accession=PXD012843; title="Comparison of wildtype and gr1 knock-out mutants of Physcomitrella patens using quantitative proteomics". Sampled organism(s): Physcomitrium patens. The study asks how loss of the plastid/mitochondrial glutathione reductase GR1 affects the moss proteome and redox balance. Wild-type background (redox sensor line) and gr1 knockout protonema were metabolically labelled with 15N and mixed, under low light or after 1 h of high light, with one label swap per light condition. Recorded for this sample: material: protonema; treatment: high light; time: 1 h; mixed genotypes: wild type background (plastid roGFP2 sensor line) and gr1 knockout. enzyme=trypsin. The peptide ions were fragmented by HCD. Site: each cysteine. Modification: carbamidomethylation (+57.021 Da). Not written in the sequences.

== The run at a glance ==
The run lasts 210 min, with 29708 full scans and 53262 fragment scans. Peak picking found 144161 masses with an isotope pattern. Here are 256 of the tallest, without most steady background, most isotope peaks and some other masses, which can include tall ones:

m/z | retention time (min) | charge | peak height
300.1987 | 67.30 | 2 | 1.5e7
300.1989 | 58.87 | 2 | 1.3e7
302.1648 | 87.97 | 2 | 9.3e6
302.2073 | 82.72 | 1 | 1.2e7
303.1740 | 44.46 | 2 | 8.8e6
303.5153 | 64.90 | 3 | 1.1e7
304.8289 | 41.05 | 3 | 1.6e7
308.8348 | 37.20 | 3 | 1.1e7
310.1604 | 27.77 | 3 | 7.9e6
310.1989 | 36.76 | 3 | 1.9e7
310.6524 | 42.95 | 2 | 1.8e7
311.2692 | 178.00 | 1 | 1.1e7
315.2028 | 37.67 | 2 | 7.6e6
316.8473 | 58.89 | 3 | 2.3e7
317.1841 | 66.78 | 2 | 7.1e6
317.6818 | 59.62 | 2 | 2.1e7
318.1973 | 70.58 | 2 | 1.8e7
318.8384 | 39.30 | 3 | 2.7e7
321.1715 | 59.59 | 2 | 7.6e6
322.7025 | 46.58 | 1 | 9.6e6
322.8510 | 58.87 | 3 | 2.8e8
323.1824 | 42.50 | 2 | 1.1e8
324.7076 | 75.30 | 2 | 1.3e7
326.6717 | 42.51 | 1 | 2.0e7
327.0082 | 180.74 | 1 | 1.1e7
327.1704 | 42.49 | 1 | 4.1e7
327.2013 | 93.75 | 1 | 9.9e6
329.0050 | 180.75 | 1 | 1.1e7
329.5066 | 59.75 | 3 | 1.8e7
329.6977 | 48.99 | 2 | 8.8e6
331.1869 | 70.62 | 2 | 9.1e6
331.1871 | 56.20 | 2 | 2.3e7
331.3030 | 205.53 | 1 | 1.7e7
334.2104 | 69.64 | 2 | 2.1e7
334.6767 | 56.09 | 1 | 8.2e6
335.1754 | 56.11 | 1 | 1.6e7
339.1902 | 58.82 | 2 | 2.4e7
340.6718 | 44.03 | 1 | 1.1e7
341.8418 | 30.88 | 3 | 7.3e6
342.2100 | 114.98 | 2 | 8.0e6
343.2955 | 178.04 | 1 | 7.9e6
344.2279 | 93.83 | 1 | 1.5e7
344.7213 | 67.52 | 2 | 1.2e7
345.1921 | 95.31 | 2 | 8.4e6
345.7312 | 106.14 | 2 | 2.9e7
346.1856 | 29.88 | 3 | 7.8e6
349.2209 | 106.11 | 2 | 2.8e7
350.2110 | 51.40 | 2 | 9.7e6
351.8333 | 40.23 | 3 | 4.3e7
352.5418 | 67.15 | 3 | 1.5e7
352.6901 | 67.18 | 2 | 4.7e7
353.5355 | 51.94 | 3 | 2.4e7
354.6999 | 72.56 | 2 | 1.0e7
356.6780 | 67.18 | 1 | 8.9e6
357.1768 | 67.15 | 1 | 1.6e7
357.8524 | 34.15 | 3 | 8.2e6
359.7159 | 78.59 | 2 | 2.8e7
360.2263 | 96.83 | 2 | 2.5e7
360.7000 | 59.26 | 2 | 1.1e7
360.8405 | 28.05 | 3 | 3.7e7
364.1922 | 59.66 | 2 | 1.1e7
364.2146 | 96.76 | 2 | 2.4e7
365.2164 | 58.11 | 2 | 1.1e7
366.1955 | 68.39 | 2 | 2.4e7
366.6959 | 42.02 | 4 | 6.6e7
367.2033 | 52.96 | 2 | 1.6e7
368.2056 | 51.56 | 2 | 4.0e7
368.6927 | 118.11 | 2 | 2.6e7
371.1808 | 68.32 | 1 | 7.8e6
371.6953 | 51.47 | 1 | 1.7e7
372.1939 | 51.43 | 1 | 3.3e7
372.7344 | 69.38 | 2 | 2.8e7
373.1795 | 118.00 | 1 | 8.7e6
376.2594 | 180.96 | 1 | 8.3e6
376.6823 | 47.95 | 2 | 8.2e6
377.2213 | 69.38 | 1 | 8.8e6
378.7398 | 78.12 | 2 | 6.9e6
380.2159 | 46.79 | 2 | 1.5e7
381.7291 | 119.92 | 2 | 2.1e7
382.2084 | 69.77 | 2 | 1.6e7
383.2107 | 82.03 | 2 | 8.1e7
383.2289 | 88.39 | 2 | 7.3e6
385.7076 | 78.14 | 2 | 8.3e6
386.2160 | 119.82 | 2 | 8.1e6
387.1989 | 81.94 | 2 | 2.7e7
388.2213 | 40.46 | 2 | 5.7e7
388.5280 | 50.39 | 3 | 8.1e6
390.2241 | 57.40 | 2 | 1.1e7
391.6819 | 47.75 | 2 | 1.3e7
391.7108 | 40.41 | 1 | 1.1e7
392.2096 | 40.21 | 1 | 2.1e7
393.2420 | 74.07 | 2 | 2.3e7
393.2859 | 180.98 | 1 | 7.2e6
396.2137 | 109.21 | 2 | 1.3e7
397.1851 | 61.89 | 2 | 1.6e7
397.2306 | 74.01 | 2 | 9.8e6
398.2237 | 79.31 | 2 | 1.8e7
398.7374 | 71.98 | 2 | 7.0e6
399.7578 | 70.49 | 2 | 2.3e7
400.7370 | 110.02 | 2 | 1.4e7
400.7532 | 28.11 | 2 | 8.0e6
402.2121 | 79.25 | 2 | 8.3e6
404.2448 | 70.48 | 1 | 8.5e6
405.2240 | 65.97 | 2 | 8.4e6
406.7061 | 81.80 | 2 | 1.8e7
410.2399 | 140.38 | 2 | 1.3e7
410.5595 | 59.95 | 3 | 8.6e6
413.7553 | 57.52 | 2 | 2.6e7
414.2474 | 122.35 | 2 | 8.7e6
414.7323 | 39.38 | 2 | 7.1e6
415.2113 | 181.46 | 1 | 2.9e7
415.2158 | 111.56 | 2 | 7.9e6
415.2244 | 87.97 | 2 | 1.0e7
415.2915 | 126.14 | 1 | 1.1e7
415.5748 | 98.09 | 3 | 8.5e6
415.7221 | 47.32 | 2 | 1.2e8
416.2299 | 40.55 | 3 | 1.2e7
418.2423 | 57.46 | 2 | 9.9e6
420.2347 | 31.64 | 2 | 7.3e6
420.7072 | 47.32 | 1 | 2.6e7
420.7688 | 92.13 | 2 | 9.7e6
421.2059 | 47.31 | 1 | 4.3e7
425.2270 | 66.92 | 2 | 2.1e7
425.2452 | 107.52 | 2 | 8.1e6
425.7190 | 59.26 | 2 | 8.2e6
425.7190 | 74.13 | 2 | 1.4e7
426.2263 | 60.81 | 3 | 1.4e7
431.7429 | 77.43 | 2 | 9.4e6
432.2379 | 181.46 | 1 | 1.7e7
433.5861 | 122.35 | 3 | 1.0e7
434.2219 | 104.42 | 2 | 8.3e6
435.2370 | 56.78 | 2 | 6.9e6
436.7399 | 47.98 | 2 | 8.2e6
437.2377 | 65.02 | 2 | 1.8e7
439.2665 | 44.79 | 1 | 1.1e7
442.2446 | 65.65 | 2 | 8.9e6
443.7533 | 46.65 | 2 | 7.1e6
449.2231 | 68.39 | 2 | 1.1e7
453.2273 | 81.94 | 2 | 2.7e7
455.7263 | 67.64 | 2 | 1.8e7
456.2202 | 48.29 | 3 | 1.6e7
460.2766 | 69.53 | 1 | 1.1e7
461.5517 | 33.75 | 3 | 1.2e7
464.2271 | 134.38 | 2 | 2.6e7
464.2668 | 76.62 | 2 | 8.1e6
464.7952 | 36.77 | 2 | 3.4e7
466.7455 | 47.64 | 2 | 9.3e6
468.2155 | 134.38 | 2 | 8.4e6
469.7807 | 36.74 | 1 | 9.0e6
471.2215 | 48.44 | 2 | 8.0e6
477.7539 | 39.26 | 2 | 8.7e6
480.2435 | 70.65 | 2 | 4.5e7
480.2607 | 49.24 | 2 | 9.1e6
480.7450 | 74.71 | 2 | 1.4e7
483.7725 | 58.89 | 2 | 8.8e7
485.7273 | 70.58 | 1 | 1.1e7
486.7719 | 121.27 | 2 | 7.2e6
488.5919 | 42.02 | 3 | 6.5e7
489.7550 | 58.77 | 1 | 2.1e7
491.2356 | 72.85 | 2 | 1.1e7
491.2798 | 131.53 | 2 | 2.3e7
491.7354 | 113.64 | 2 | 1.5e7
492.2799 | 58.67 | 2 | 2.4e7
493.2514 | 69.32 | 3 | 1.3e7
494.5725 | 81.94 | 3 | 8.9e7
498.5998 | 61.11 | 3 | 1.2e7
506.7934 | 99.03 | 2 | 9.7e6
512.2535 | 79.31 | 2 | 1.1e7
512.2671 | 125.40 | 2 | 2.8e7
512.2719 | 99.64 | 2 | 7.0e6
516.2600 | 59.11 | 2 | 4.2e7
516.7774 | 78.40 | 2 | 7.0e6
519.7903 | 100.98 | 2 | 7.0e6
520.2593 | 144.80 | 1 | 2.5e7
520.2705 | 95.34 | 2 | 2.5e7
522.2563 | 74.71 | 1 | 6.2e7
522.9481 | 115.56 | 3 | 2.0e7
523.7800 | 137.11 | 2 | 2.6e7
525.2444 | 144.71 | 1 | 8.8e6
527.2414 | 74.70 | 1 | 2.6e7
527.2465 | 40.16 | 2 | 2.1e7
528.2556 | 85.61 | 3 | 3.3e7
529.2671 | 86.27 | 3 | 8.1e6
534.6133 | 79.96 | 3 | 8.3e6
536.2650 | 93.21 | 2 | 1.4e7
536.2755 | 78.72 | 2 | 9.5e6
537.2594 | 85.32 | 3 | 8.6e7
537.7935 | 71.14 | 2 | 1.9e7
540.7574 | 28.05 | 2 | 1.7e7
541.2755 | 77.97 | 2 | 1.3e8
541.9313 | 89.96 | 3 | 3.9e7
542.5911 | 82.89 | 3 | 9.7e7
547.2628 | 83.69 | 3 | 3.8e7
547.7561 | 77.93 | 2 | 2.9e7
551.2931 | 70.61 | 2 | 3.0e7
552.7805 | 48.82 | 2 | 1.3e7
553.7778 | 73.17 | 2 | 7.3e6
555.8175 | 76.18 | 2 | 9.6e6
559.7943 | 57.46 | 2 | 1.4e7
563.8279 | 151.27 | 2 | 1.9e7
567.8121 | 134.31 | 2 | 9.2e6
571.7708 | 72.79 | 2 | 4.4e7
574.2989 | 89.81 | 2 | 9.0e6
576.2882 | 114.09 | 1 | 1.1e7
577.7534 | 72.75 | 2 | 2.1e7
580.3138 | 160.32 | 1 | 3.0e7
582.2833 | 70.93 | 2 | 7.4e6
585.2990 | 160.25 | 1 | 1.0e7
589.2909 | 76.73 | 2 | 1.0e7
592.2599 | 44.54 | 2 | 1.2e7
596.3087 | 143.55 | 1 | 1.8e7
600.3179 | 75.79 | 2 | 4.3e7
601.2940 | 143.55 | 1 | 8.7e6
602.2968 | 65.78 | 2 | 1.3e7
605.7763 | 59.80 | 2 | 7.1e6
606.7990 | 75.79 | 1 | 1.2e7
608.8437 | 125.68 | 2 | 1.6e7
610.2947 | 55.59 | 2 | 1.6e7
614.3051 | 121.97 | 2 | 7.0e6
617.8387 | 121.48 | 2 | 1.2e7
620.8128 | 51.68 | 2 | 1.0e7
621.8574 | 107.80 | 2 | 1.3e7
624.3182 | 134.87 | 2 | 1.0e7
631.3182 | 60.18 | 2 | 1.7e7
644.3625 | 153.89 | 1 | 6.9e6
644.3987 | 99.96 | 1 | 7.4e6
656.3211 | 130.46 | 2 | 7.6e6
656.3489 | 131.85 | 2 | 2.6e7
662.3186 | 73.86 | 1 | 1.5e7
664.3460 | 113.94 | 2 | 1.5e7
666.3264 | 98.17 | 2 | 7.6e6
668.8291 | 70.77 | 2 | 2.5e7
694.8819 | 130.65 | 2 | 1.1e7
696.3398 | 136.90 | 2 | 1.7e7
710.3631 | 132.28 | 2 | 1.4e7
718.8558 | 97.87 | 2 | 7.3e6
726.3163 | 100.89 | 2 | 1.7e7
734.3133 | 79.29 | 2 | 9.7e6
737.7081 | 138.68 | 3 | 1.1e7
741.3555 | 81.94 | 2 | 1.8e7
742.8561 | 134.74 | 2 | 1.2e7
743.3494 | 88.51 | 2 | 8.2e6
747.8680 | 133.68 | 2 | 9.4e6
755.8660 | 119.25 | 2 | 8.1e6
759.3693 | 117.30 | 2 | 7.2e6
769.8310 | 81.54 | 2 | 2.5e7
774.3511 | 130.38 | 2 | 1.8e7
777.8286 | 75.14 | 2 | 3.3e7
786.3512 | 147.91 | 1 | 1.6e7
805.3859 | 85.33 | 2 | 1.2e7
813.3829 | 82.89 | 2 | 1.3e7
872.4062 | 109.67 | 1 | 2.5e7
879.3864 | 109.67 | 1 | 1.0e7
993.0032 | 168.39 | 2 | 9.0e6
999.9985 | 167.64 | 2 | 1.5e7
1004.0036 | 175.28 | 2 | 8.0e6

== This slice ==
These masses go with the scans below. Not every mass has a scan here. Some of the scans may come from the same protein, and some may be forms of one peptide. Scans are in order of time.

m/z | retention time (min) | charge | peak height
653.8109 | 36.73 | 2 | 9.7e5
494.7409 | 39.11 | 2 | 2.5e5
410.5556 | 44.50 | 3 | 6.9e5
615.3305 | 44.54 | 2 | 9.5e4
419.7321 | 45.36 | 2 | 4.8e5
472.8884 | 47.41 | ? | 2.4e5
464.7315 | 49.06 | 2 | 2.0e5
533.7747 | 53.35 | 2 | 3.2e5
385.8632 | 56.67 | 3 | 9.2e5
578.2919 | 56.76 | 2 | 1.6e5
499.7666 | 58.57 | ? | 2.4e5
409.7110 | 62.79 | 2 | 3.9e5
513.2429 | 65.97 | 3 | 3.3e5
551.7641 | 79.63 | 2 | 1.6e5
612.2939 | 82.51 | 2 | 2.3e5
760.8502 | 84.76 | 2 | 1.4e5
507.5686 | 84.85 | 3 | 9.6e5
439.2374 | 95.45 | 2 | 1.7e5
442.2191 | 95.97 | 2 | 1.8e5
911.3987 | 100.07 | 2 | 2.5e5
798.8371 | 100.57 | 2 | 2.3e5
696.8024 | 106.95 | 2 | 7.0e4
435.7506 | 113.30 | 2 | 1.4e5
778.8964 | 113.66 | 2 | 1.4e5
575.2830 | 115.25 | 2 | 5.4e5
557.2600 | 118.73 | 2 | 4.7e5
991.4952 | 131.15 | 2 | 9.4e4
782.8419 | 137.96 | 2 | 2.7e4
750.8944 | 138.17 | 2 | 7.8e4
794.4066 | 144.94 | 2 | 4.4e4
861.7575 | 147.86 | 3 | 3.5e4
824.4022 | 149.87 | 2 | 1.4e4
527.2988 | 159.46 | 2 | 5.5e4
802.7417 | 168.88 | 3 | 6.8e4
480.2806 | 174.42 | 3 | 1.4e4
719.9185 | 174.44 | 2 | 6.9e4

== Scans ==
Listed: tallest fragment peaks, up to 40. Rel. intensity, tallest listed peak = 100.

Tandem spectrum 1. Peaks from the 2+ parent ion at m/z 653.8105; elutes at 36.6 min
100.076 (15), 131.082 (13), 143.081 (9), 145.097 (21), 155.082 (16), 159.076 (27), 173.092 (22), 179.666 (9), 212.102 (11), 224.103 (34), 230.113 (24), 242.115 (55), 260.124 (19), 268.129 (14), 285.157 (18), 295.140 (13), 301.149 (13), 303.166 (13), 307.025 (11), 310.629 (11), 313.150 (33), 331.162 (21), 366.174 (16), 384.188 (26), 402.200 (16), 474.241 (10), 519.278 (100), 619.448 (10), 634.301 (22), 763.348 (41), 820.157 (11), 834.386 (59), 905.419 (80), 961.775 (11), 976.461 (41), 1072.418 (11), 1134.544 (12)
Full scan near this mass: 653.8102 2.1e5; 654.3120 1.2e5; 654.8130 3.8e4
Suggested sequence: ATSAAAAEDPTSSK
P(correct): 99%
Also possible: -
Annotated peaks: y5+ 519.278 | y9+ 905.419 | y8+ 834.386 | b3-H2O+ 242.115 | y10+ 976.461 | y7+ 763.348 | b4-H2O+ 313.150 | int SA 159.076 | b5-H2O+ 384.188 | int SAA 230.113 | b2+ 173.092 | y6+ 634.301 | a2+ 145.097 | b4+ 331.162 | b3+ 260.124 | int AAAA 285.157 | b5+ 402.200 | b2-H2O+ 155.082 | int SA-CO 131.082 | int SAAA 301.149 | y3-H2O+ 303.166 | int SAA-H2O 212.102 | int AA 143.081

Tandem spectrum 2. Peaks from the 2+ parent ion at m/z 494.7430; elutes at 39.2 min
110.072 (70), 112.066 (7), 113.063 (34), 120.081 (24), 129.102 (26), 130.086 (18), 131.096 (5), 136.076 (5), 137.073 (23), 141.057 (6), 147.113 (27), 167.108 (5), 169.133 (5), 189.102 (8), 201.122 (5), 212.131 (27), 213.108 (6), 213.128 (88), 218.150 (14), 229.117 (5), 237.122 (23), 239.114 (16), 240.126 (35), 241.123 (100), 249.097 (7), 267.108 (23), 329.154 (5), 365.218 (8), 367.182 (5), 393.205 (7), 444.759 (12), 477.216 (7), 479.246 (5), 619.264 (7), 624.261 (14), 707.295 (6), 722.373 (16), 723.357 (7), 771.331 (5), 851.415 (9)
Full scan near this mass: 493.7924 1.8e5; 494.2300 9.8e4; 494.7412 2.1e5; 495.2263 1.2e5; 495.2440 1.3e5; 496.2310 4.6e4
Suggested sequence: HEVEEFAK
P(correct): 99%
Also possible: -
Annotated peaks: immonium H 110.072 | y1+ 147.113 | y1-H2O+ 129.102 | immonium F 120.081 | b2+ 267.108 | y1-NH3+ 130.086 | a2+ 239.114 | y6+ 722.373 | b5+ 624.261 | y2+ 218.150 | y7+ 851.415 | y3+ 365.218 | b2-H2O+ 249.097 | b6+ 771.331 | y2-NH3+ 201.122

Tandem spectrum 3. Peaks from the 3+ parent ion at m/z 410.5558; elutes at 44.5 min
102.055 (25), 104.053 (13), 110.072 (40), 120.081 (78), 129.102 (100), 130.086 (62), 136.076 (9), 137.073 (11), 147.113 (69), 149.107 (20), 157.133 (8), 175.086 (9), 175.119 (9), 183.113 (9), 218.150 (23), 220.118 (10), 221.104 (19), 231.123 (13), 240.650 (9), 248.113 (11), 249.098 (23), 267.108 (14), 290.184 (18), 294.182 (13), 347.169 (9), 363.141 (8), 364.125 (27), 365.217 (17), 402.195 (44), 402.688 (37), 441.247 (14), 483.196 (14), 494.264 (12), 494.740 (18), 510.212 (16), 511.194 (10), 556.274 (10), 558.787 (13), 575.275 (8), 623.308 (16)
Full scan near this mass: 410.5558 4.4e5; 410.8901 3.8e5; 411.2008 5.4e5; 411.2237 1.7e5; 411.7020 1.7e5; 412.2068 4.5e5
Compared with scan 2, the neutral mass is about 241.17 Da heavier. Recurring here: that scan's y1+, y2+ and y3+.
Suggested sequence: LKHEVEEFAK
P(correct): 99%
Also possible: -
Annotated peaks: y1-H2O+ 129.102 | immonium F 120.081 | y1+ 147.113 | y1-NH3+ 130.086 | immonium H 110.072 | immonium E 102.055 | y2+ 218.150 | int HE-H2O 249.098 | y8++ 494.740 | y3+ 365.217 | y5+ 623.308 | int HE 267.108 | y9++ 558.787 | y4+ 494.264 | y3++ 183.113

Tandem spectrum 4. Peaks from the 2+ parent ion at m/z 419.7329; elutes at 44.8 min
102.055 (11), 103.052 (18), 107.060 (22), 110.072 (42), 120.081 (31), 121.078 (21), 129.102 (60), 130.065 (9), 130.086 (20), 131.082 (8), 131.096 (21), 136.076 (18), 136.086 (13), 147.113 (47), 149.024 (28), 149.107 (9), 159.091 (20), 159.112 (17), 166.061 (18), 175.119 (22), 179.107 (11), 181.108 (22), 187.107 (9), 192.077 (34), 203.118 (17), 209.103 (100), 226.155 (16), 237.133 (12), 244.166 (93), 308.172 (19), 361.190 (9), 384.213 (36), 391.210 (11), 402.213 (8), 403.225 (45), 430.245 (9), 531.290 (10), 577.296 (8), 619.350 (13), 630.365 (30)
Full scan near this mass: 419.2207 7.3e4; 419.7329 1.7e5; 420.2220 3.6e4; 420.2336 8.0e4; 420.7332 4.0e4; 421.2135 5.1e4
Suggested sequence: AHVTWPK
P(correct): 99%
Also possible: -
Annotated peaks: b2+ 209.103 | y2+ 244.166 | y1-H2O+ 129.102 | y1+ 147.113 | immonium H 110.072 | y6++ 384.213 | y5+ 630.365 | a2+ 181.108 | immonium W 159.091 | y1-NH3+ 130.086 | b3+ 308.172 | y2-H2O+ 226.155 | int HV 237.133 | b4-H2O+ 391.210 | y4+ 531.290 | y3+ 430.245

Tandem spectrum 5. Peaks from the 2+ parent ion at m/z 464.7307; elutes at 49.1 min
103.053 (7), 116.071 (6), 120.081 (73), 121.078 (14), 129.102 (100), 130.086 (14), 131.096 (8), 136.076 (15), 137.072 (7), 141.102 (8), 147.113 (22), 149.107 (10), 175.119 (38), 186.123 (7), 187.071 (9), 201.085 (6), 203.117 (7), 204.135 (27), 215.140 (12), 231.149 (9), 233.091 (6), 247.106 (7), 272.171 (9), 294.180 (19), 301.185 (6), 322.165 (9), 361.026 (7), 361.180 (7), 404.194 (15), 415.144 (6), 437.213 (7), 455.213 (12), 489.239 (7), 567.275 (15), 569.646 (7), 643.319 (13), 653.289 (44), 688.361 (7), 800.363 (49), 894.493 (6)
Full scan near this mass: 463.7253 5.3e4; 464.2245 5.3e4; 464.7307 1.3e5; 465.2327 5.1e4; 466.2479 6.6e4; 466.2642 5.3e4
Suggested sequence: KFSEFDR
P(correct): 98%
Also possible: -
Annotated peaks: immonium F 120.081 | y6+ 800.363 | y5+ 653.289 | y1+ 175.119 | y3+ 437.213

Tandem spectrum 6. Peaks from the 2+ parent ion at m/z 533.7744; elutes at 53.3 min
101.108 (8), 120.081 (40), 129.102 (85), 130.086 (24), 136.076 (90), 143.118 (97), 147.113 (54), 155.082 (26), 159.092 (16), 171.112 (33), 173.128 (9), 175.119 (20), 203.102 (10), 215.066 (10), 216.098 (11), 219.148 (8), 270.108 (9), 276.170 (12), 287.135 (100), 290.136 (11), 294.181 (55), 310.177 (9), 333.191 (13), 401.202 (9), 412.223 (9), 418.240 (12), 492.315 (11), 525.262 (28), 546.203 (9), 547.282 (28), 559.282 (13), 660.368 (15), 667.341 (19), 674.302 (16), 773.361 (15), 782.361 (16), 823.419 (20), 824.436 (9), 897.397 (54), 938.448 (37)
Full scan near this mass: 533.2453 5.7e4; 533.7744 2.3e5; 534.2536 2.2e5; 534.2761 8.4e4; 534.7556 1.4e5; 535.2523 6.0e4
Suggested sequence: KDESDVVFK
P(correct): 99%
Also possible: -
Annotated peaks: y1-H2O+ 129.102 | y2+ 294.181 | y1+ 147.113 | immonium F 120.081 | y8+ 938.448 | precursor-NH3++ 525.262 | y1-NH3+ 130.086 | y7+ 823.419 | b6+ 674.302 | b7+ 773.361 | y2-H2O+ 276.170 | y4+ 492.315 | int SDVV 401.202 | a1+ 101.108

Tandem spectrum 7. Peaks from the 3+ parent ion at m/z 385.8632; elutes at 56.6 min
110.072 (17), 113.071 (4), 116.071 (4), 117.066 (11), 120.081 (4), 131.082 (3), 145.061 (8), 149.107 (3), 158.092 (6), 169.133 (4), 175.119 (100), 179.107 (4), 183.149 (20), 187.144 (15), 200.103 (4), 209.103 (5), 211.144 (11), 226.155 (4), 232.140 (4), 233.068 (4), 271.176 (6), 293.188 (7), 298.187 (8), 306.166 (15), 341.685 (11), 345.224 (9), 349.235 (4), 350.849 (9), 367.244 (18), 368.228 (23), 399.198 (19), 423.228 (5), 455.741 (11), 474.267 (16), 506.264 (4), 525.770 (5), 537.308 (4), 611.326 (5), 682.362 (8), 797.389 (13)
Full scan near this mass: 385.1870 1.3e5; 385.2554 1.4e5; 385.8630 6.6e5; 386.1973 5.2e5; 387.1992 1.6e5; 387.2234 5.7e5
Suggested sequence: SGTIDAHELGR
P(correct): 99%
Also possible: -
Annotated peaks: y1+ 175.119 | y7++ 399.198 | immonium H 110.072 | y4+ 474.267 | y5++ 306.166 | y7+ 797.389 | y8++ 455.741 | y6++ 341.685 | a2+ 117.066 | y3+ 345.224 | b2+ 145.061 | y6+ 682.362 | y1-NH3+ 158.092 | y5+ 611.326 | y10-H2O++ 525.770 | int AH 209.103 | y2+ 232.140 | y9++ 506.264

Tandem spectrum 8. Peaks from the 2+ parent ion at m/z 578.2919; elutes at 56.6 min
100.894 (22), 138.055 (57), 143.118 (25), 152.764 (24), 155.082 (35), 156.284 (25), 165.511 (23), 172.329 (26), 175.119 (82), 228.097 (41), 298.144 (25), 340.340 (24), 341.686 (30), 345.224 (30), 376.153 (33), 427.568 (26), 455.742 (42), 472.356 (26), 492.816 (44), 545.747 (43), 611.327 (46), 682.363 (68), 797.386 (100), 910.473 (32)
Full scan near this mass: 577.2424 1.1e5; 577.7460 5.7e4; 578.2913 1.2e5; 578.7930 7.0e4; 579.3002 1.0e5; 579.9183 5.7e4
Same neutral mass as scan 7, at another charge and at about the same time. Recurring here: that scan's y1+, y3+, y5+, y6+, y6++, y7+ and y8++.
Suggested sequence: SGTIDAHELGR
P(correct): 99%
Also possible: -
Annotated peaks: y7+ 797.386 | y1+ 175.119 | y6+ 682.363 | y5+ 611.327 | y8++ 455.742 | b3-H2O+ 228.097 | y8+ 910.473 | y3+ 345.224 | y6++ 341.686

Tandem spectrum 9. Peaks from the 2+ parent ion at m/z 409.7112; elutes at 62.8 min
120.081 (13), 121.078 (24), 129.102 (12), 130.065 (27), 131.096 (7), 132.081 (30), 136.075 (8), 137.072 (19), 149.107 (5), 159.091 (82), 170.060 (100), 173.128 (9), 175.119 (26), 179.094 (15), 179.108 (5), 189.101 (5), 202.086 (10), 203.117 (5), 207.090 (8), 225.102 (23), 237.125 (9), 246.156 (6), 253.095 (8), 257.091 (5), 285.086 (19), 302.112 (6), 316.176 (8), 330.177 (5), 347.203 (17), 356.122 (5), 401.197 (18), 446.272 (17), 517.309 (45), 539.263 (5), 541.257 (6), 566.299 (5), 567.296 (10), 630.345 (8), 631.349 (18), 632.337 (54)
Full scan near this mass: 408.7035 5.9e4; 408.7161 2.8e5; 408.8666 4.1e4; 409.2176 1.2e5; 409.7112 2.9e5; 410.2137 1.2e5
Suggested sequence: WDAVTAR
P(correct): 99%
Also possible: -
Annotated peaks: immonium W 159.091 | y6+ 632.337 | y5+ 517.309 | y1+ 175.119 | precursor-NH3++ 401.197 | y3+ 347.203 | y4+ 446.272 | y2+ 246.156 | b2+ 302.112 | y3-NH3+ 330.177

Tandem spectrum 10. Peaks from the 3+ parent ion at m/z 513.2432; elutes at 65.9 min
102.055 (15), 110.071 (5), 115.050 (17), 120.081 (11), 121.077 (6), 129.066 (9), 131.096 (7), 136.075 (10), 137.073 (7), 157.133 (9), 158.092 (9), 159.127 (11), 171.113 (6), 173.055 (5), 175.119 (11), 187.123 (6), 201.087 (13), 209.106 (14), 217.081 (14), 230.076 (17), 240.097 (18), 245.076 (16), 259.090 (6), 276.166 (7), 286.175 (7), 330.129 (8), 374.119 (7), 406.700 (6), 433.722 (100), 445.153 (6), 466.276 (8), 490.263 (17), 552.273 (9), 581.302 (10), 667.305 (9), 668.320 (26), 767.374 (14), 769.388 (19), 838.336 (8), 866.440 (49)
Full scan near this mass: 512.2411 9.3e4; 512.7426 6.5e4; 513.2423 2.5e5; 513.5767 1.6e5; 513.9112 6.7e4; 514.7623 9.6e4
Suggested sequence: GGDEEALPTSDYKR
P(correct): 99%
Also possible: -
Annotated peaks: y7++ 433.722 | y7+ 866.440 | y6+ 769.388 | b2+ 115.050 | b3+ 230.076 | y8++ 490.263 | int DE 245.076 | immonium E 102.055 | int DE-CO 217.081 | int EA 201.087 | y1+ 175.119 | y4+ 581.302 | immonium Y 136.075 | y1-NH3+ 158.092 | int EEA 330.129 | y3+ 466.276 | int DEE 374.119 | int EE 259.090 | int DEEA 445.153 | int GD 173.055

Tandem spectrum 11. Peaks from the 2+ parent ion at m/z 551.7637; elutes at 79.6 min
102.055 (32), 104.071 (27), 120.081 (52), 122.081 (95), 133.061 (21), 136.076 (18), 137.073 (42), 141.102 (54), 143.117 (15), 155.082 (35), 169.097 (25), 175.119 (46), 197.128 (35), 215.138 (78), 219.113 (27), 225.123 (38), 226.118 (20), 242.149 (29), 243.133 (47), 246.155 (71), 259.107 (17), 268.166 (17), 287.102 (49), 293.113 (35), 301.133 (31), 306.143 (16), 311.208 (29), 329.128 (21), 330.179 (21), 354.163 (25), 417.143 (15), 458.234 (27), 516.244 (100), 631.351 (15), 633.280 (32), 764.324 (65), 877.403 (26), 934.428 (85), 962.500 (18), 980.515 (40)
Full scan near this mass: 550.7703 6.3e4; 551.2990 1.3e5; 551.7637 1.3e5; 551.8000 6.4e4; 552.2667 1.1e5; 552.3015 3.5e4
Suggested sequence: APGLMEEAER
P(correct): 99%
Also possible: -
Annotated peaks: y9++ 516.244 | y8+ 934.428 | y6+ 764.324 | a2+ 141.102 | y1+ 175.119 | y5+ 633.280 | immonium E 102.055 | y7+ 877.403 | b2+ 169.097 | b3+ 226.118 | int PGL 268.166

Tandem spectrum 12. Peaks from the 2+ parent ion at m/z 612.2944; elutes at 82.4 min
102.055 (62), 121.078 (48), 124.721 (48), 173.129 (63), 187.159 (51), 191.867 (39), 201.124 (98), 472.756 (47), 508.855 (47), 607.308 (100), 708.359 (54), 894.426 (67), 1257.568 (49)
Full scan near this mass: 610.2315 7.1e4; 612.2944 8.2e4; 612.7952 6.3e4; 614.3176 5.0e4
Suggested sequence: LSEDATPEFSK
P(correct): 90%
Also possible: -
Annotated peaks: y5+ 607.308 | b2+ 201.124 | y8+ 894.426 | a2+ 173.129 | immonium E 102.055 | y6+ 708.359

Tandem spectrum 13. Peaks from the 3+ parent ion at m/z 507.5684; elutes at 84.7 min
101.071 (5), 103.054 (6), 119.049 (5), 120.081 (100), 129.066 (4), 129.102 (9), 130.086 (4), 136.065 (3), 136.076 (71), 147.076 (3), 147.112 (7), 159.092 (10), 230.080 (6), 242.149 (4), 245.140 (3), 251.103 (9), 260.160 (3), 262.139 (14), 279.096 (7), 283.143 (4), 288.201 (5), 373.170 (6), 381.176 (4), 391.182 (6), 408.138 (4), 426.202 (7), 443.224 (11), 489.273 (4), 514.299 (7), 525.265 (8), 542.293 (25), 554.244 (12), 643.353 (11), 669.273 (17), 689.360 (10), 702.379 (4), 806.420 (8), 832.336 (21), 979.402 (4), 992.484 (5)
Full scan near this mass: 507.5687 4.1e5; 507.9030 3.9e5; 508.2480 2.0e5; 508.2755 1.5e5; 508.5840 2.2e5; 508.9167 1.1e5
Suggested sequence: KGEQVFYDYEDK
P(correct): 99%
Also possible: -
Annotated peaks: immonium F 120.081 | immonium Y 136.076 | b5+ 542.293 | y6+ 832.336 | y5+ 669.273 | y2+ 262.139 | y4+ 554.244 | b4+ 443.224 | b6+ 689.360 | y1-H2O+ 129.102 | int YD-CO 251.103 | b5-NH3+ 525.265 | b4-NH3+ 426.202 | a5+ 514.299 | y1+ 147.112 | int YD 279.096 | y3+ 391.182 | y3-H2O+ 373.170 | immonium Q 101.071 | y1-NH3+ 130.086 | int DYE 408.138 | y7+ 979.402

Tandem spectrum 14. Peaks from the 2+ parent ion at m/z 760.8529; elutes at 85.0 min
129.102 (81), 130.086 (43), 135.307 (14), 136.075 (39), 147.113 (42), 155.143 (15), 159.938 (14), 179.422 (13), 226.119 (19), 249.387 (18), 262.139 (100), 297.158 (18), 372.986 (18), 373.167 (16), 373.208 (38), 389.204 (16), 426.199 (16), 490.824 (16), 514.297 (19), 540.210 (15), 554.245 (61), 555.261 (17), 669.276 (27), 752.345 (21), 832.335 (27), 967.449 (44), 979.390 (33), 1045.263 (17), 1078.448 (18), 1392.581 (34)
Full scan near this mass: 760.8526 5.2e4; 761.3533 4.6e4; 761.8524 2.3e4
The same neutral mass as scan 13, in a different charge state and at about the same time. Shared peaks include that scan's y1+, y2+, y4+, y5+ and y6+.
Suggested sequence: KGEQVFYDYEDK
P(correct): 99%
Also possible: -
Annotated peaks: y2+ 262.139 | y1-H2O+ 129.102 | y4+ 554.245 | b8+ 967.449 | y1-NH3+ 130.086 | y1+ 147.113 | immonium Y 136.075 | y11+ 1392.581 | y5+ 669.276 | y6+ 832.335 | b3-H2O+ 297.158 | y3-H2O+ 373.167 | b4-NH3+ 426.199

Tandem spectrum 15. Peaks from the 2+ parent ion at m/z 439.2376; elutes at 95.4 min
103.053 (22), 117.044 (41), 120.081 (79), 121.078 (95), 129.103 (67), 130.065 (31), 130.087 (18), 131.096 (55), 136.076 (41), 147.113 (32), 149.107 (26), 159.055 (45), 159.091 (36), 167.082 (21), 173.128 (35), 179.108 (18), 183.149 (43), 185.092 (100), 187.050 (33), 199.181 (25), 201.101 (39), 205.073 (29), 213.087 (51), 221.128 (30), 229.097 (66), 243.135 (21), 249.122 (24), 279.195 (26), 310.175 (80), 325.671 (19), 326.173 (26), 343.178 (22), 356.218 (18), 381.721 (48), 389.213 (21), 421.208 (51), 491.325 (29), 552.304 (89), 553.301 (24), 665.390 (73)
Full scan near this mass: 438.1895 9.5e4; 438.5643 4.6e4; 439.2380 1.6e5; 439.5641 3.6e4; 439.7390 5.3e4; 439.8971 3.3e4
Suggested sequence: DPLIEYK
P(correct): 99%
Also possible: -
Annotated peaks: a2+ 185.092 | y4+ 552.304 | y2+ 310.175 | y5+ 665.390 | y1-H2O+ 129.103 | b2+ 213.087 | y3-H2O+ 421.208 | y6++ 381.721 | immonium Y 136.076 | y1+ 147.113 | b3+ 326.173 | int LIE 356.218 | y1-NH3+ 130.087

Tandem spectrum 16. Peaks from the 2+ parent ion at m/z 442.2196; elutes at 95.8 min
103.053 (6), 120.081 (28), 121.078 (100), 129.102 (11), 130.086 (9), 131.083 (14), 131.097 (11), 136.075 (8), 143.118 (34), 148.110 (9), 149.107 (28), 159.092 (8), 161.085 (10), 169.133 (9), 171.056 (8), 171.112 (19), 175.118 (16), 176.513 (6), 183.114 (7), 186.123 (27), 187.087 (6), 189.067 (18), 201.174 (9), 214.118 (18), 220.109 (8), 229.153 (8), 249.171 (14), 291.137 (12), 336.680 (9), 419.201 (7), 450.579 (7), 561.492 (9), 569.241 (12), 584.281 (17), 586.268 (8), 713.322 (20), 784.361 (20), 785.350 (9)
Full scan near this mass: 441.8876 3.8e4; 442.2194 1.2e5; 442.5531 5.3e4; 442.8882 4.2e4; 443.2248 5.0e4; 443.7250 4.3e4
Suggested sequence: VAEFFDR
P(correct): 95%
Also possible: -
Annotated peaks: a2+ 143.118 | immonium F 120.081 | y5+ 713.322 | y6+ 784.361 | b2+ 171.112 | y4+ 584.281 | y1+ 175.118 | y3-H2O+ 419.201

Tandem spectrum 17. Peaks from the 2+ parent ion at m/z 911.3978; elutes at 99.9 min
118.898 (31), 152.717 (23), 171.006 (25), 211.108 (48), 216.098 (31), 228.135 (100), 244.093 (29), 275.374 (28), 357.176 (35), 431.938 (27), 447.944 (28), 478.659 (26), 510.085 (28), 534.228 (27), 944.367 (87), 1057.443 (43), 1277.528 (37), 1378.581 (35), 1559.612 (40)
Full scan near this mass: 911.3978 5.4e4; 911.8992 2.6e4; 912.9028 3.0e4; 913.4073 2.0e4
Suggested sequence: LNESTGYIDYDQM[Oxidation]EK
P(correct): 90%
Also possible: -
Annotated peaks: b2+ 228.135 | y7+ 944.367 | b2-NH3+ 211.108 | y8+ 1057.443 | y10+ 1277.528 | y11+ 1378.581 | b3+ 357.176 | int NE-CO 216.098 | int NE 244.093 | y4-NH3+ 534.228

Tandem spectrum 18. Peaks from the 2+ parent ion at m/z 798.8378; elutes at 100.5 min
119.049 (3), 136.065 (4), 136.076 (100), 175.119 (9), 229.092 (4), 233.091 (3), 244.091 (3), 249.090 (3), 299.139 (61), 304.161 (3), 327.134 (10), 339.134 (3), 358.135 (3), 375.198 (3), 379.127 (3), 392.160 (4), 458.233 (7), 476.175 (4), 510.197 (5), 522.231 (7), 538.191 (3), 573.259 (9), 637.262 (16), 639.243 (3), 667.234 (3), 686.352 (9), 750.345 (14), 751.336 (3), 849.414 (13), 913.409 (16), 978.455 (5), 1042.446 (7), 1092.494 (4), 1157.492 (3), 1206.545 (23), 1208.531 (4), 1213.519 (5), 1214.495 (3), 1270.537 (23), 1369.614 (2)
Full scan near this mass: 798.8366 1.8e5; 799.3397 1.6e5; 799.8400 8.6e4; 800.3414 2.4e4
Suggested sequence: YYGGNEYIDM[Oxidation]AER
P(correct): 99%
Also possible: -
Annotated peaks: immonium Y 136.076 | a2+ 299.139 | y11-CH4SO+ 1206.545 | y11+ 1270.537 | y5+ 637.262 | y7+ 913.409 | y6+ 750.345 | y7-CH4SO+ 849.414 | b2+ 327.134 | y5-CH4SO+ 573.259 | y1+ 175.119 | y6-CH4SO+ 686.352 | y4-CH4SO+ 458.233 | y4+ 522.231 | y8+ 1042.446 | y10+ 1213.519 | y8-CH4SO+ 978.455 | y9-CH4SO+ 1092.494 | int YGGN 392.160 | int GGN 229.092 | b6-NH3+ 667.234 | b5-NH3+ 538.191 | int GGNE 358.135 | y2+ 304.161 | int NE 244.091 | y3+ 375.198

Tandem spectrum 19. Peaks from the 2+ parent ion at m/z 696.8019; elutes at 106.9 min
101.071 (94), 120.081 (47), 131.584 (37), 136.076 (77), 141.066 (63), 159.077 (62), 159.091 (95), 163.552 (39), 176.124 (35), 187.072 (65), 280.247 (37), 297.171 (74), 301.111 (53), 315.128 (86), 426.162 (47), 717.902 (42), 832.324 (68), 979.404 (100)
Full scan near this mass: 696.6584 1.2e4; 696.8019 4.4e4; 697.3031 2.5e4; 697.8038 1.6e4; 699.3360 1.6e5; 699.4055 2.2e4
Compared with scan 13, the neutral mass is about 128.09 Da lighter. Recurring here: scan 13's y6+ and y7+. Moved by the same mass: that scan's b4+ to 315.128 (b3+ here).
Suggested sequence: GEQVFYDYEDK
P(correct): 90%
Also possible: -
Annotated peaks: y7+ 979.404 | immonium Q 101.071 | b3+ 315.128 | immonium Y 136.076 | y6+ 832.324 | b2+ 187.072 | a2+ 159.077 | immonium F 120.081

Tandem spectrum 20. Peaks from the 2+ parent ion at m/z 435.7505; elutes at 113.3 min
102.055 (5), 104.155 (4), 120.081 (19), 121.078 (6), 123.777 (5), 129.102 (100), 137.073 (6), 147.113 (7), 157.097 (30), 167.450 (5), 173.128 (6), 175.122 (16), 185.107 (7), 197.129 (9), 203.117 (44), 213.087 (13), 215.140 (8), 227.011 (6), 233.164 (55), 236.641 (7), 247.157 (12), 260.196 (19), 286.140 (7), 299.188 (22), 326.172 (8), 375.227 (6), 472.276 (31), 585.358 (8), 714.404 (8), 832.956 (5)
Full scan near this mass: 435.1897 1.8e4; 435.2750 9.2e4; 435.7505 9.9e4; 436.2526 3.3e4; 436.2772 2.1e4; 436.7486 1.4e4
Suggested sequence: GVELPDLK
P(correct): 99%
Also possible: -
Annotated peaks: a2+ 129.102 | y4+ 472.276 | b2+ 157.097 | y2+ 260.196 | int PD 213.087 | y6+ 714.404 | int LPD 326.172 | y5+ 585.358 | b3+ 286.140 | y1+ 147.113 | y4++ 236.641 | y3+ 375.227 | immonium E 102.055

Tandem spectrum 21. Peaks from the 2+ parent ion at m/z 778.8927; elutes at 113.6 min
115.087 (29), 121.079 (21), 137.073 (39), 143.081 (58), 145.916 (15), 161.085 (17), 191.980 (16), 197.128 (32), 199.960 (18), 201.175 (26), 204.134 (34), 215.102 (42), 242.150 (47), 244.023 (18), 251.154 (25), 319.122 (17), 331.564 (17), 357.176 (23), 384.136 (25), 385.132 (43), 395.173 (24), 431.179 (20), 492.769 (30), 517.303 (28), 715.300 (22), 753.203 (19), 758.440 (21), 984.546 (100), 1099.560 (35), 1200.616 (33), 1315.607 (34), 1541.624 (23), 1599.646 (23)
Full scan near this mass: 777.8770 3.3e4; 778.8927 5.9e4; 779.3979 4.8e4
Suggested sequence: AAVDTDPEIQAEIGK
P(correct): 99%
Also possible: -
Annotated peaks: y9+ 984.546 | b2+ 143.081 | b3+ 242.150 | int VD 215.102 | y10+ 1099.560 | y2+ 204.134 | y11+ 1200.616 | y9++ 492.769 | a2+ 115.087 | y5+ 517.303 | b4+ 357.176 | y7+ 758.440 | int VDTD 431.179

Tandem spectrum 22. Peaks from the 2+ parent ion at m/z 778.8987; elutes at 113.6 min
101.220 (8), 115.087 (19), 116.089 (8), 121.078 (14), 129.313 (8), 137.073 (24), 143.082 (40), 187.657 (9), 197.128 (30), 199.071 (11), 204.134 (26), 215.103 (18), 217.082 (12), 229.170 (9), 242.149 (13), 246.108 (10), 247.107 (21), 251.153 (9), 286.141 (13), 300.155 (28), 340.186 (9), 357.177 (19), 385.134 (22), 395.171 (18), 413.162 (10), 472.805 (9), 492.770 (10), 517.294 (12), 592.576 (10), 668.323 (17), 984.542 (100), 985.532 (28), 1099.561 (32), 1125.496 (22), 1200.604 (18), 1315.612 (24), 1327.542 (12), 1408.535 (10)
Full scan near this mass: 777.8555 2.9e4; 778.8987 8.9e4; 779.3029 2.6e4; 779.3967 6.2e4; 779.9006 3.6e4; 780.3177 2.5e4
The same precursor as scan 21 and at about the same time. Recurring here: that scan's b3+, b4+, y2+, y5+, y9+, y9++, y10+ and y11+.
Suggested sequence: AAVDTDPEIQAEIGK
P(correct): 99%
Also possible: -
Annotated peaks: y9+ 984.542 | b2+ 143.082 | y10+ 1099.561 | int EIG 300.155 | y2+ 204.134 | y12+ 1315.612 | a2+ 115.087 | b4+ 357.177 | y11+ 1200.604 | int VD 215.103 | int PEIQAE 668.323 | b3+ 242.149 | int AVD 286.141 | y5+ 517.294 | int DT 217.082 | int DT-H2O 199.071 | y9++ 492.770 | int PEI 340.186

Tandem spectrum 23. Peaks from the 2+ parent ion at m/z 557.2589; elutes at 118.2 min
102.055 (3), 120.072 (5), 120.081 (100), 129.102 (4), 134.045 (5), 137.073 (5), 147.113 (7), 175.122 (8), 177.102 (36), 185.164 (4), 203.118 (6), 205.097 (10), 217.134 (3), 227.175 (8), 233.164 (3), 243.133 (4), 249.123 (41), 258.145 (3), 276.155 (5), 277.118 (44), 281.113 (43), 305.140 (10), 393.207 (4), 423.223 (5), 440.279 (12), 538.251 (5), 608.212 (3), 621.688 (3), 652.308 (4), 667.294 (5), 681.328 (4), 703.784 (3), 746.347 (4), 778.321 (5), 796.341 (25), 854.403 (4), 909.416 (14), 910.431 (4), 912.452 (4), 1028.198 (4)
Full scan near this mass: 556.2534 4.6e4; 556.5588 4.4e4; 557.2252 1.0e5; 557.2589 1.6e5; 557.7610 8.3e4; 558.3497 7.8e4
Suggested sequence: GFIEEDFEK
P(correct): 99%
Also possible: -
Annotated peaks: immonium F 120.081 | int FE 277.118 | int FE-CO 249.123 | a2+ 177.102 | y6+ 796.341 | y7+ 909.416 | b2+ 205.097 | y1+ 147.113 | y3+ 423.223 | y4+ 538.251 | y5+ 667.294 | y6-H2O+ 778.321 | y2+ 276.155 | int IE 243.133 | y1-H2O+ 129.102 | y2-H2O+ 258.145 | immonium E 102.055

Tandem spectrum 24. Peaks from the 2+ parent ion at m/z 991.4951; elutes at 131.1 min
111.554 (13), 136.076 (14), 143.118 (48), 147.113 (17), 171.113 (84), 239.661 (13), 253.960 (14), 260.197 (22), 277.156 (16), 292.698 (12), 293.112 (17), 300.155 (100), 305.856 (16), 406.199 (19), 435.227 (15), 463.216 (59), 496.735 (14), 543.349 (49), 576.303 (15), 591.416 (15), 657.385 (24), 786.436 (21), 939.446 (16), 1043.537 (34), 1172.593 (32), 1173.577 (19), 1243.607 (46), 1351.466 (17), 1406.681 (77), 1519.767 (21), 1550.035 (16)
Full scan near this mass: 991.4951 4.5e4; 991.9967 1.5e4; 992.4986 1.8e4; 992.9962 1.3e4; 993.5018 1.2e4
Suggested sequence: AVEYIYAEQEENPSVIK
P(correct): 99%
Also possible: -
Annotated peaks: b3+ 300.155 | b2+ 171.113 | y12+ 1406.681 | b4+ 463.216 | y5+ 543.349 | a2+ 143.118 | y11+ 1243.607 | y9+ 1043.537 | y2+ 260.197 | y13+ 1519.767 | y7+ 786.436 | int EYI 406.199 | y1+ 147.113 | int EY 293.112 | int YI 277.156 | b8+ 939.446 | b5+ 576.303 | a4+ 435.227 | immonium Y 136.076

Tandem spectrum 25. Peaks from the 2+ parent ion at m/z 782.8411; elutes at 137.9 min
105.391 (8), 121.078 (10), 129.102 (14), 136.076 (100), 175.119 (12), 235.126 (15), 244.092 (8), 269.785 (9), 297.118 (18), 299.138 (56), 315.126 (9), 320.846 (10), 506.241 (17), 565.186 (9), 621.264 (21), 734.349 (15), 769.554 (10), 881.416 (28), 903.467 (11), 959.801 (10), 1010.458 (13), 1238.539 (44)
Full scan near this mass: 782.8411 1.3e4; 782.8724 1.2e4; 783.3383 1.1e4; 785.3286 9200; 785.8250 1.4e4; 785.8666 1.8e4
Suggested sequence: YYGGNEFIDMAER
P(correct): 99%
Also possible: -
Annotated peaks: immonium Y 136.076 | a2+ 299.138 | y11+ 1238.539 | y7+ 881.416 | y5+ 621.264 | y4+ 506.241 | y6+ 734.349 | y8+ 1010.458 | y1+ 175.119 | int NE 244.092

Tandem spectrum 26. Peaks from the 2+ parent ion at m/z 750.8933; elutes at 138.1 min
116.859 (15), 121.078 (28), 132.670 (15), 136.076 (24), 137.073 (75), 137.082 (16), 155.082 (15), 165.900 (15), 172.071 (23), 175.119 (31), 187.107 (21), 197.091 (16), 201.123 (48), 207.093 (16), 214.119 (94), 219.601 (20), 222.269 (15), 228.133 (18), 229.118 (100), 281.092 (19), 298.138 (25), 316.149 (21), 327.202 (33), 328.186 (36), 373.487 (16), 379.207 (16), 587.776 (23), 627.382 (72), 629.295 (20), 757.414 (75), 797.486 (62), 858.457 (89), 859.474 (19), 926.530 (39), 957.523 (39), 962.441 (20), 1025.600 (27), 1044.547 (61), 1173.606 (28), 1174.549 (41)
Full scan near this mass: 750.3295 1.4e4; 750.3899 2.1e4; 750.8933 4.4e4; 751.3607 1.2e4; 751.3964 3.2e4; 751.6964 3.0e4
Suggested sequence: LDVESVTPEALAEK
P(correct): 90%
Also possible: -
Annotated peaks: b2+ 229.118 | y8+ 858.457 | y7+ 757.414 | y10+ 1044.547 | a2+ 201.123 | y9+ 957.523 | b3+ 328.186 | y11+ 1173.606 | int PEA 298.138 | int VES 316.149 | y7++ 379.207

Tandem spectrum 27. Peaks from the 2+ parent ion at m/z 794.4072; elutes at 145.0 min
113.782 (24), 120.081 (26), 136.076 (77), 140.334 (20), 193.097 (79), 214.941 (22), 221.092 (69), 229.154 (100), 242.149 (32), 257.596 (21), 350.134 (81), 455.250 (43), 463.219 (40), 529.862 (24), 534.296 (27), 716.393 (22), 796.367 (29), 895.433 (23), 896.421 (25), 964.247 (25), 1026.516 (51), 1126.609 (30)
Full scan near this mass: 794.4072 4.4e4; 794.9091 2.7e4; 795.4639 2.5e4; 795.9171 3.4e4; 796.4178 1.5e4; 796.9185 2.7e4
Suggested sequence: GYELVSGGTENHLVL
P(correct): 90%
Also possible: -
Annotated peaks: b3+ 350.134 | a2+ 193.097 | immonium Y 136.076 | b2+ 221.092 | y10+ 1026.516 | b4+ 463.219

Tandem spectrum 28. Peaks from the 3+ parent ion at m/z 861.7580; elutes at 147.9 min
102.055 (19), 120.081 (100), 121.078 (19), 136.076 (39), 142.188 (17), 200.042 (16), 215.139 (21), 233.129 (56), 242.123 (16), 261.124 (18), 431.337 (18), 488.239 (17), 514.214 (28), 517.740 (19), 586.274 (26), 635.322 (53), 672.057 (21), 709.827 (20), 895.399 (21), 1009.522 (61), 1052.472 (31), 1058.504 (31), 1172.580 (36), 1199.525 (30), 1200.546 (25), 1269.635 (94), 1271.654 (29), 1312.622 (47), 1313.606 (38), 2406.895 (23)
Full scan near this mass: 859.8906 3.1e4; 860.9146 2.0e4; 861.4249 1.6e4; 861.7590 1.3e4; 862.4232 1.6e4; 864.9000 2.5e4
Suggested sequence: ELAQEHSQEFLPYGTAYLEVEK at M+2
P(correct): 60%
Also possible: -
Annotated peaks: immonium F 120.081 | y11+ 1269.635 | y9+ 1009.522 | int PY-CO 233.129 | y11++ 635.322 | b11+ 1312.622 | immonium Y 136.076 | y10+ 1172.580 | b9+ 1052.472 | b10+ 1199.525 | a2+ 215.139 | b9-H2O++ 517.740 | a1+ 102.055 | int PY 261.124

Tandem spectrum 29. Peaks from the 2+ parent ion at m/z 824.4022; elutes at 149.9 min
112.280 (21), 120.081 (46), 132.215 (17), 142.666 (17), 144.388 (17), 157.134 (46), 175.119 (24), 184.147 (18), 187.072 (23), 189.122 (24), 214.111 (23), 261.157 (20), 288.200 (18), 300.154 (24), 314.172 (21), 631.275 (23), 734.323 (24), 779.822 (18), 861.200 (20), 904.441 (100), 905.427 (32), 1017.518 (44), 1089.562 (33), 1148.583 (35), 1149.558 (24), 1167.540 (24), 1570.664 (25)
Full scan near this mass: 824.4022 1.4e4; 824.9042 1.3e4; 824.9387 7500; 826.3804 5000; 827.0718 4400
Suggested sequence: ALEGEMLGLSDDELR
P(correct): 99%
Also possible: -
Annotated peaks: y8+ 904.441 | a2+ 157.134 | y9+ 1017.518 | y10+ 1148.583 | y6+ 734.323 | y1+ 175.119 | int LEG 300.154 | int EG 187.072 | b6+ 631.275 | b3+ 314.172 | y2+ 288.200

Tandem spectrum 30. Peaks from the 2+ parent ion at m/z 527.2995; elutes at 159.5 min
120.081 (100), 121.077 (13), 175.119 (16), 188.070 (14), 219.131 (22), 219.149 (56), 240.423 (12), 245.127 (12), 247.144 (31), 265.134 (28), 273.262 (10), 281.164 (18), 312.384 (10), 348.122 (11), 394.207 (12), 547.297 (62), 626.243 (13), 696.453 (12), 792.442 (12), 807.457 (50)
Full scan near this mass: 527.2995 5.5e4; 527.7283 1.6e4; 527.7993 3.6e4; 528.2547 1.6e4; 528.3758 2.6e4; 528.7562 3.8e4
Suggested sequence: FVFLPFQR
P(correct): 99%
Also possible: -
Annotated peaks: immonium F 120.081 | y4+ 547.297 | a2+ 219.149 | y6+ 807.457 | b2+ 247.144 | y1+ 175.119 | int PF 245.127

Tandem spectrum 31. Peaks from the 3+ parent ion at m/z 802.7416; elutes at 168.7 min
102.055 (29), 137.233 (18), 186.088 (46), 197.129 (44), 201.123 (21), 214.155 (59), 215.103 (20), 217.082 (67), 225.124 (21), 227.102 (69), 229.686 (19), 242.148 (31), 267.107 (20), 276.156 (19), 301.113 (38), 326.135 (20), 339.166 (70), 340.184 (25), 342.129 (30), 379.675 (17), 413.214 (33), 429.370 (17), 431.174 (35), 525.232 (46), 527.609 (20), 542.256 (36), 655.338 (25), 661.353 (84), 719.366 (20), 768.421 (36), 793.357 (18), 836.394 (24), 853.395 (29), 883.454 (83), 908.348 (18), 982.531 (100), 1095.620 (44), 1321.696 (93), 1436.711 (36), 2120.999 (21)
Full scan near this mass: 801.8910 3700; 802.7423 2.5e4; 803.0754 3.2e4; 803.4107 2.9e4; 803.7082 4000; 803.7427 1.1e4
Suggested sequence: QLNADISEVDPEIVDIIEHEK
P(correct): 99%
Also possible: -
Annotated peaks: y8+ 982.531 | y11+ 1321.696 | y11++ 661.353 | y7+ 883.454 | b3-NH3+ 339.166 | int PE 227.102 | int SE 217.082 | a2+ 214.155 | b5-NH3+ 525.232 | int NA 186.088 | y9+ 1095.620 | int NAD 301.113 | b5+ 542.256 | y12+ 1436.711 | y6+ 768.421 | int SEVD 431.174 | y3+ 413.214 | b2+ 242.148 | int DPE 342.129 | b8-H2O+ 853.395 | immonium E 102.055 | int PEI 340.184 | b6+ 655.338 | int IS 201.123 | b2-NH3+ 225.124 | int EH 267.107 | int VD 215.103 | y2+ 276.156

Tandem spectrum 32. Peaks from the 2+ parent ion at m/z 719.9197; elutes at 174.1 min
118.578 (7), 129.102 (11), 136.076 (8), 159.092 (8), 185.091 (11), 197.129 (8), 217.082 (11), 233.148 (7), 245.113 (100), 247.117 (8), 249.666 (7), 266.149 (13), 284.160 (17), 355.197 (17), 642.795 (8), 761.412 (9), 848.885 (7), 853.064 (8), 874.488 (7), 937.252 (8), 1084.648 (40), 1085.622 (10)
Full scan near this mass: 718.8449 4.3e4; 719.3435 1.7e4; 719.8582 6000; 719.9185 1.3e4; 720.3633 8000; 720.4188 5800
Suggested sequence: SPVAPLIELVTGSR
P(correct): 90%
Also possible: -
Annotated peaks: y10+ 1084.648 | b3+ 284.160 | b4+ 355.197 | b3-H2O+ 266.149 | b2+ 185.091 | y7+ 761.412 | y8+ 874.488

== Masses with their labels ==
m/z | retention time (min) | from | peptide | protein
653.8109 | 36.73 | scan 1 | ATSAAAAEDPTSSK | Serine hydroxymethyltransferase (A0A2K1L9Z2)
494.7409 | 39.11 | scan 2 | HEVEEFAK | Serine hydroxymethyltransferase (A0A2K1L9Z2)
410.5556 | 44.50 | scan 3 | LKHEVEEFAK | Serine hydroxymethyltransferase (A0A2K1L9Z2)
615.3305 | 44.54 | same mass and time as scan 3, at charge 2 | LKHEVEEFAK | Serine hydroxymethyltransferase (A0A2K1L9Z2)
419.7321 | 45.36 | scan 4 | AHVTWPK | Serine hydroxymethyltransferase (A0A2K1L9Z2)
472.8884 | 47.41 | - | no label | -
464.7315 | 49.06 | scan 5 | KFSEFDR | EF-hand domain-containing protein (A0A2K1K331)
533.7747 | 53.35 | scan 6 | KDESDVVFK | Protein translocase subunit SecA (A0A2K1IU82)
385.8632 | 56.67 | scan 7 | SGTIDAHELGR | EF-hand domain-containing protein (A0A2K1K331)
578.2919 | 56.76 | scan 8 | SGTIDAHELGR | EF-hand domain-containing protein (A0A2K1K331)
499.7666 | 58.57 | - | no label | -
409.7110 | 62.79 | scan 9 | WDAVTAR | Maltose excess protein 1-like, chloroplastic (A0A2K1KG93)
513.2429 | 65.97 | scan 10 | GGDEEALPTSDYKR | Maltose excess protein 1-like, chloroplastic (A0A2K1KG93)
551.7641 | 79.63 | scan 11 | APGLMEEAER | Protein translocase subunit SecA (A0A2K1IU82)
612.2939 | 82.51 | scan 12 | LSEDATPEFSK | Maltose excess protein 1-like, chloroplastic (A0A2K1KG93)
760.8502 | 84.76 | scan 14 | KGEQVFYDYEDK | Serine hydroxymethyltransferase (A0A2K1L9Z2)
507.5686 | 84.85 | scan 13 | KGEQVFYDYEDK | Serine hydroxymethyltransferase (A0A2K1L9Z2)
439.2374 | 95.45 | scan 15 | DPLIEYK | Protein translocase subunit SecA (A0A2K1IU82)
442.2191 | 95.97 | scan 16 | VAEFFDR | a variant or close relative of Serine hydroxymethyltransferase (A0A2K1L9Z2)
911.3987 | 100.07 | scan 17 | LNESTGYIDYDQM[Oxidation]EK | Serine hydroxymethyltransferase (A0A2K1L9Z2)
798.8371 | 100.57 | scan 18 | YYGGNEYIDM[Oxidation]AER | Serine hydroxymethyltransferase (A0A2K1L9Z2)
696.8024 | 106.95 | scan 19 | GEQVFYDYEDK | Serine hydroxymethyltransferase (A0A2K1L9Z2)
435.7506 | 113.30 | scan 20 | GVELPDLK | Rhodanese domain-containing protein (A0A2K1JJ62)
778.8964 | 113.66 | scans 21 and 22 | AAVDTDPEIQAEIGK | a variant or close relative of Serine hydroxymethyltransferase (A0A2K1L9Z2)
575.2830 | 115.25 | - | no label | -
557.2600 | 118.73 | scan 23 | GFIEEDFEK | a variant or close relative of Serine hydroxymethyltransferase (A0A2K1L9Z2)
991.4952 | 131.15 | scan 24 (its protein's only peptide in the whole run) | AVEYIYAEQEENPSVIK | Transmembrane protein (A0A2K1IMB4) (rests on one peptide)
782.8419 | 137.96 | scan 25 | YYGGNEFIDMAER | a variant or close relative of Serine hydroxymethyltransferase (A0A2K1L9Z2)
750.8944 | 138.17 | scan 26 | LDVESVTPEALAEK | Rhodanese domain-containing protein (A0A2K1JJ62)
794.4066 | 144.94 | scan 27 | GYELVSGGTENHLVL | Serine hydroxymethyltransferase (A0A2K1L9Z2)
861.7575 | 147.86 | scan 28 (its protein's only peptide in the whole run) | ELAQEHSQEFLPYGTAYLEVEK at M+2 (uncertain) | Uncharacterized protein (A0A2K1L793), if the peptide is right (rests on one peptide)
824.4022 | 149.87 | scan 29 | ALEGEMLGLSDDELR | Protein translocase subunit SecA (A0A2K1IU82)
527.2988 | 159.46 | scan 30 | FVFLPFQR | Photosystem I reaction center subunit V, chloroplastic (A9SH79)
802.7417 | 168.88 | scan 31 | QLNADISEVDPEIVDIIEHEK | Serine hydroxymethyltransferase (A0A2K1L9Z2)
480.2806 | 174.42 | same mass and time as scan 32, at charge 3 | SPVAPLIELVTGSR | Maltose excess protein 1-like, chloroplastic (A0A2K1KG93)
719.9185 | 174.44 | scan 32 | SPVAPLIELVTGSR | Maltose excess protein 1-like, chloroplastic (A0A2K1KG93)

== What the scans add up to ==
- Scans 1, 2, 3, 4, 13, 14, 16, 17, 18, 19, 21, 22, 23, 25, 27 and 31: 14 peptides of Serine hydroxymethyltransferase (LOC112289599, A0A2K1L9Z2) or of its close relatives.
- Scans 5, 7 and 8: 2 peptides of EF-hand domain-containing protein (LOC112286970, A0A2K1K331). These scans cover residues 154-164 and 213-219 of its 309 residues.
- Scans 6, 11, 15 and 29: 4 peptides of Protein translocase subunit SecA (LOC112273257, A0A2K1IU82). These scans cover residues 180-194, 552-560, 982-991 and 1025-1031 of its 1086 residues.
- Scans 9, 10, 12 and 32: 4 peptides of Maltose excess protein 1-like, chloroplastic (LOC112283555, A0A2K1KG93). These scans cover residues 86-117 and 412-425 of its 427 residues.
- Scans 20 and 26: 2 peptides of Rhodanese domain-containing protein (LOC112291927, A0A2K1JJ62). These scans cover residues 388-401 and 425-432 of its 713 residues.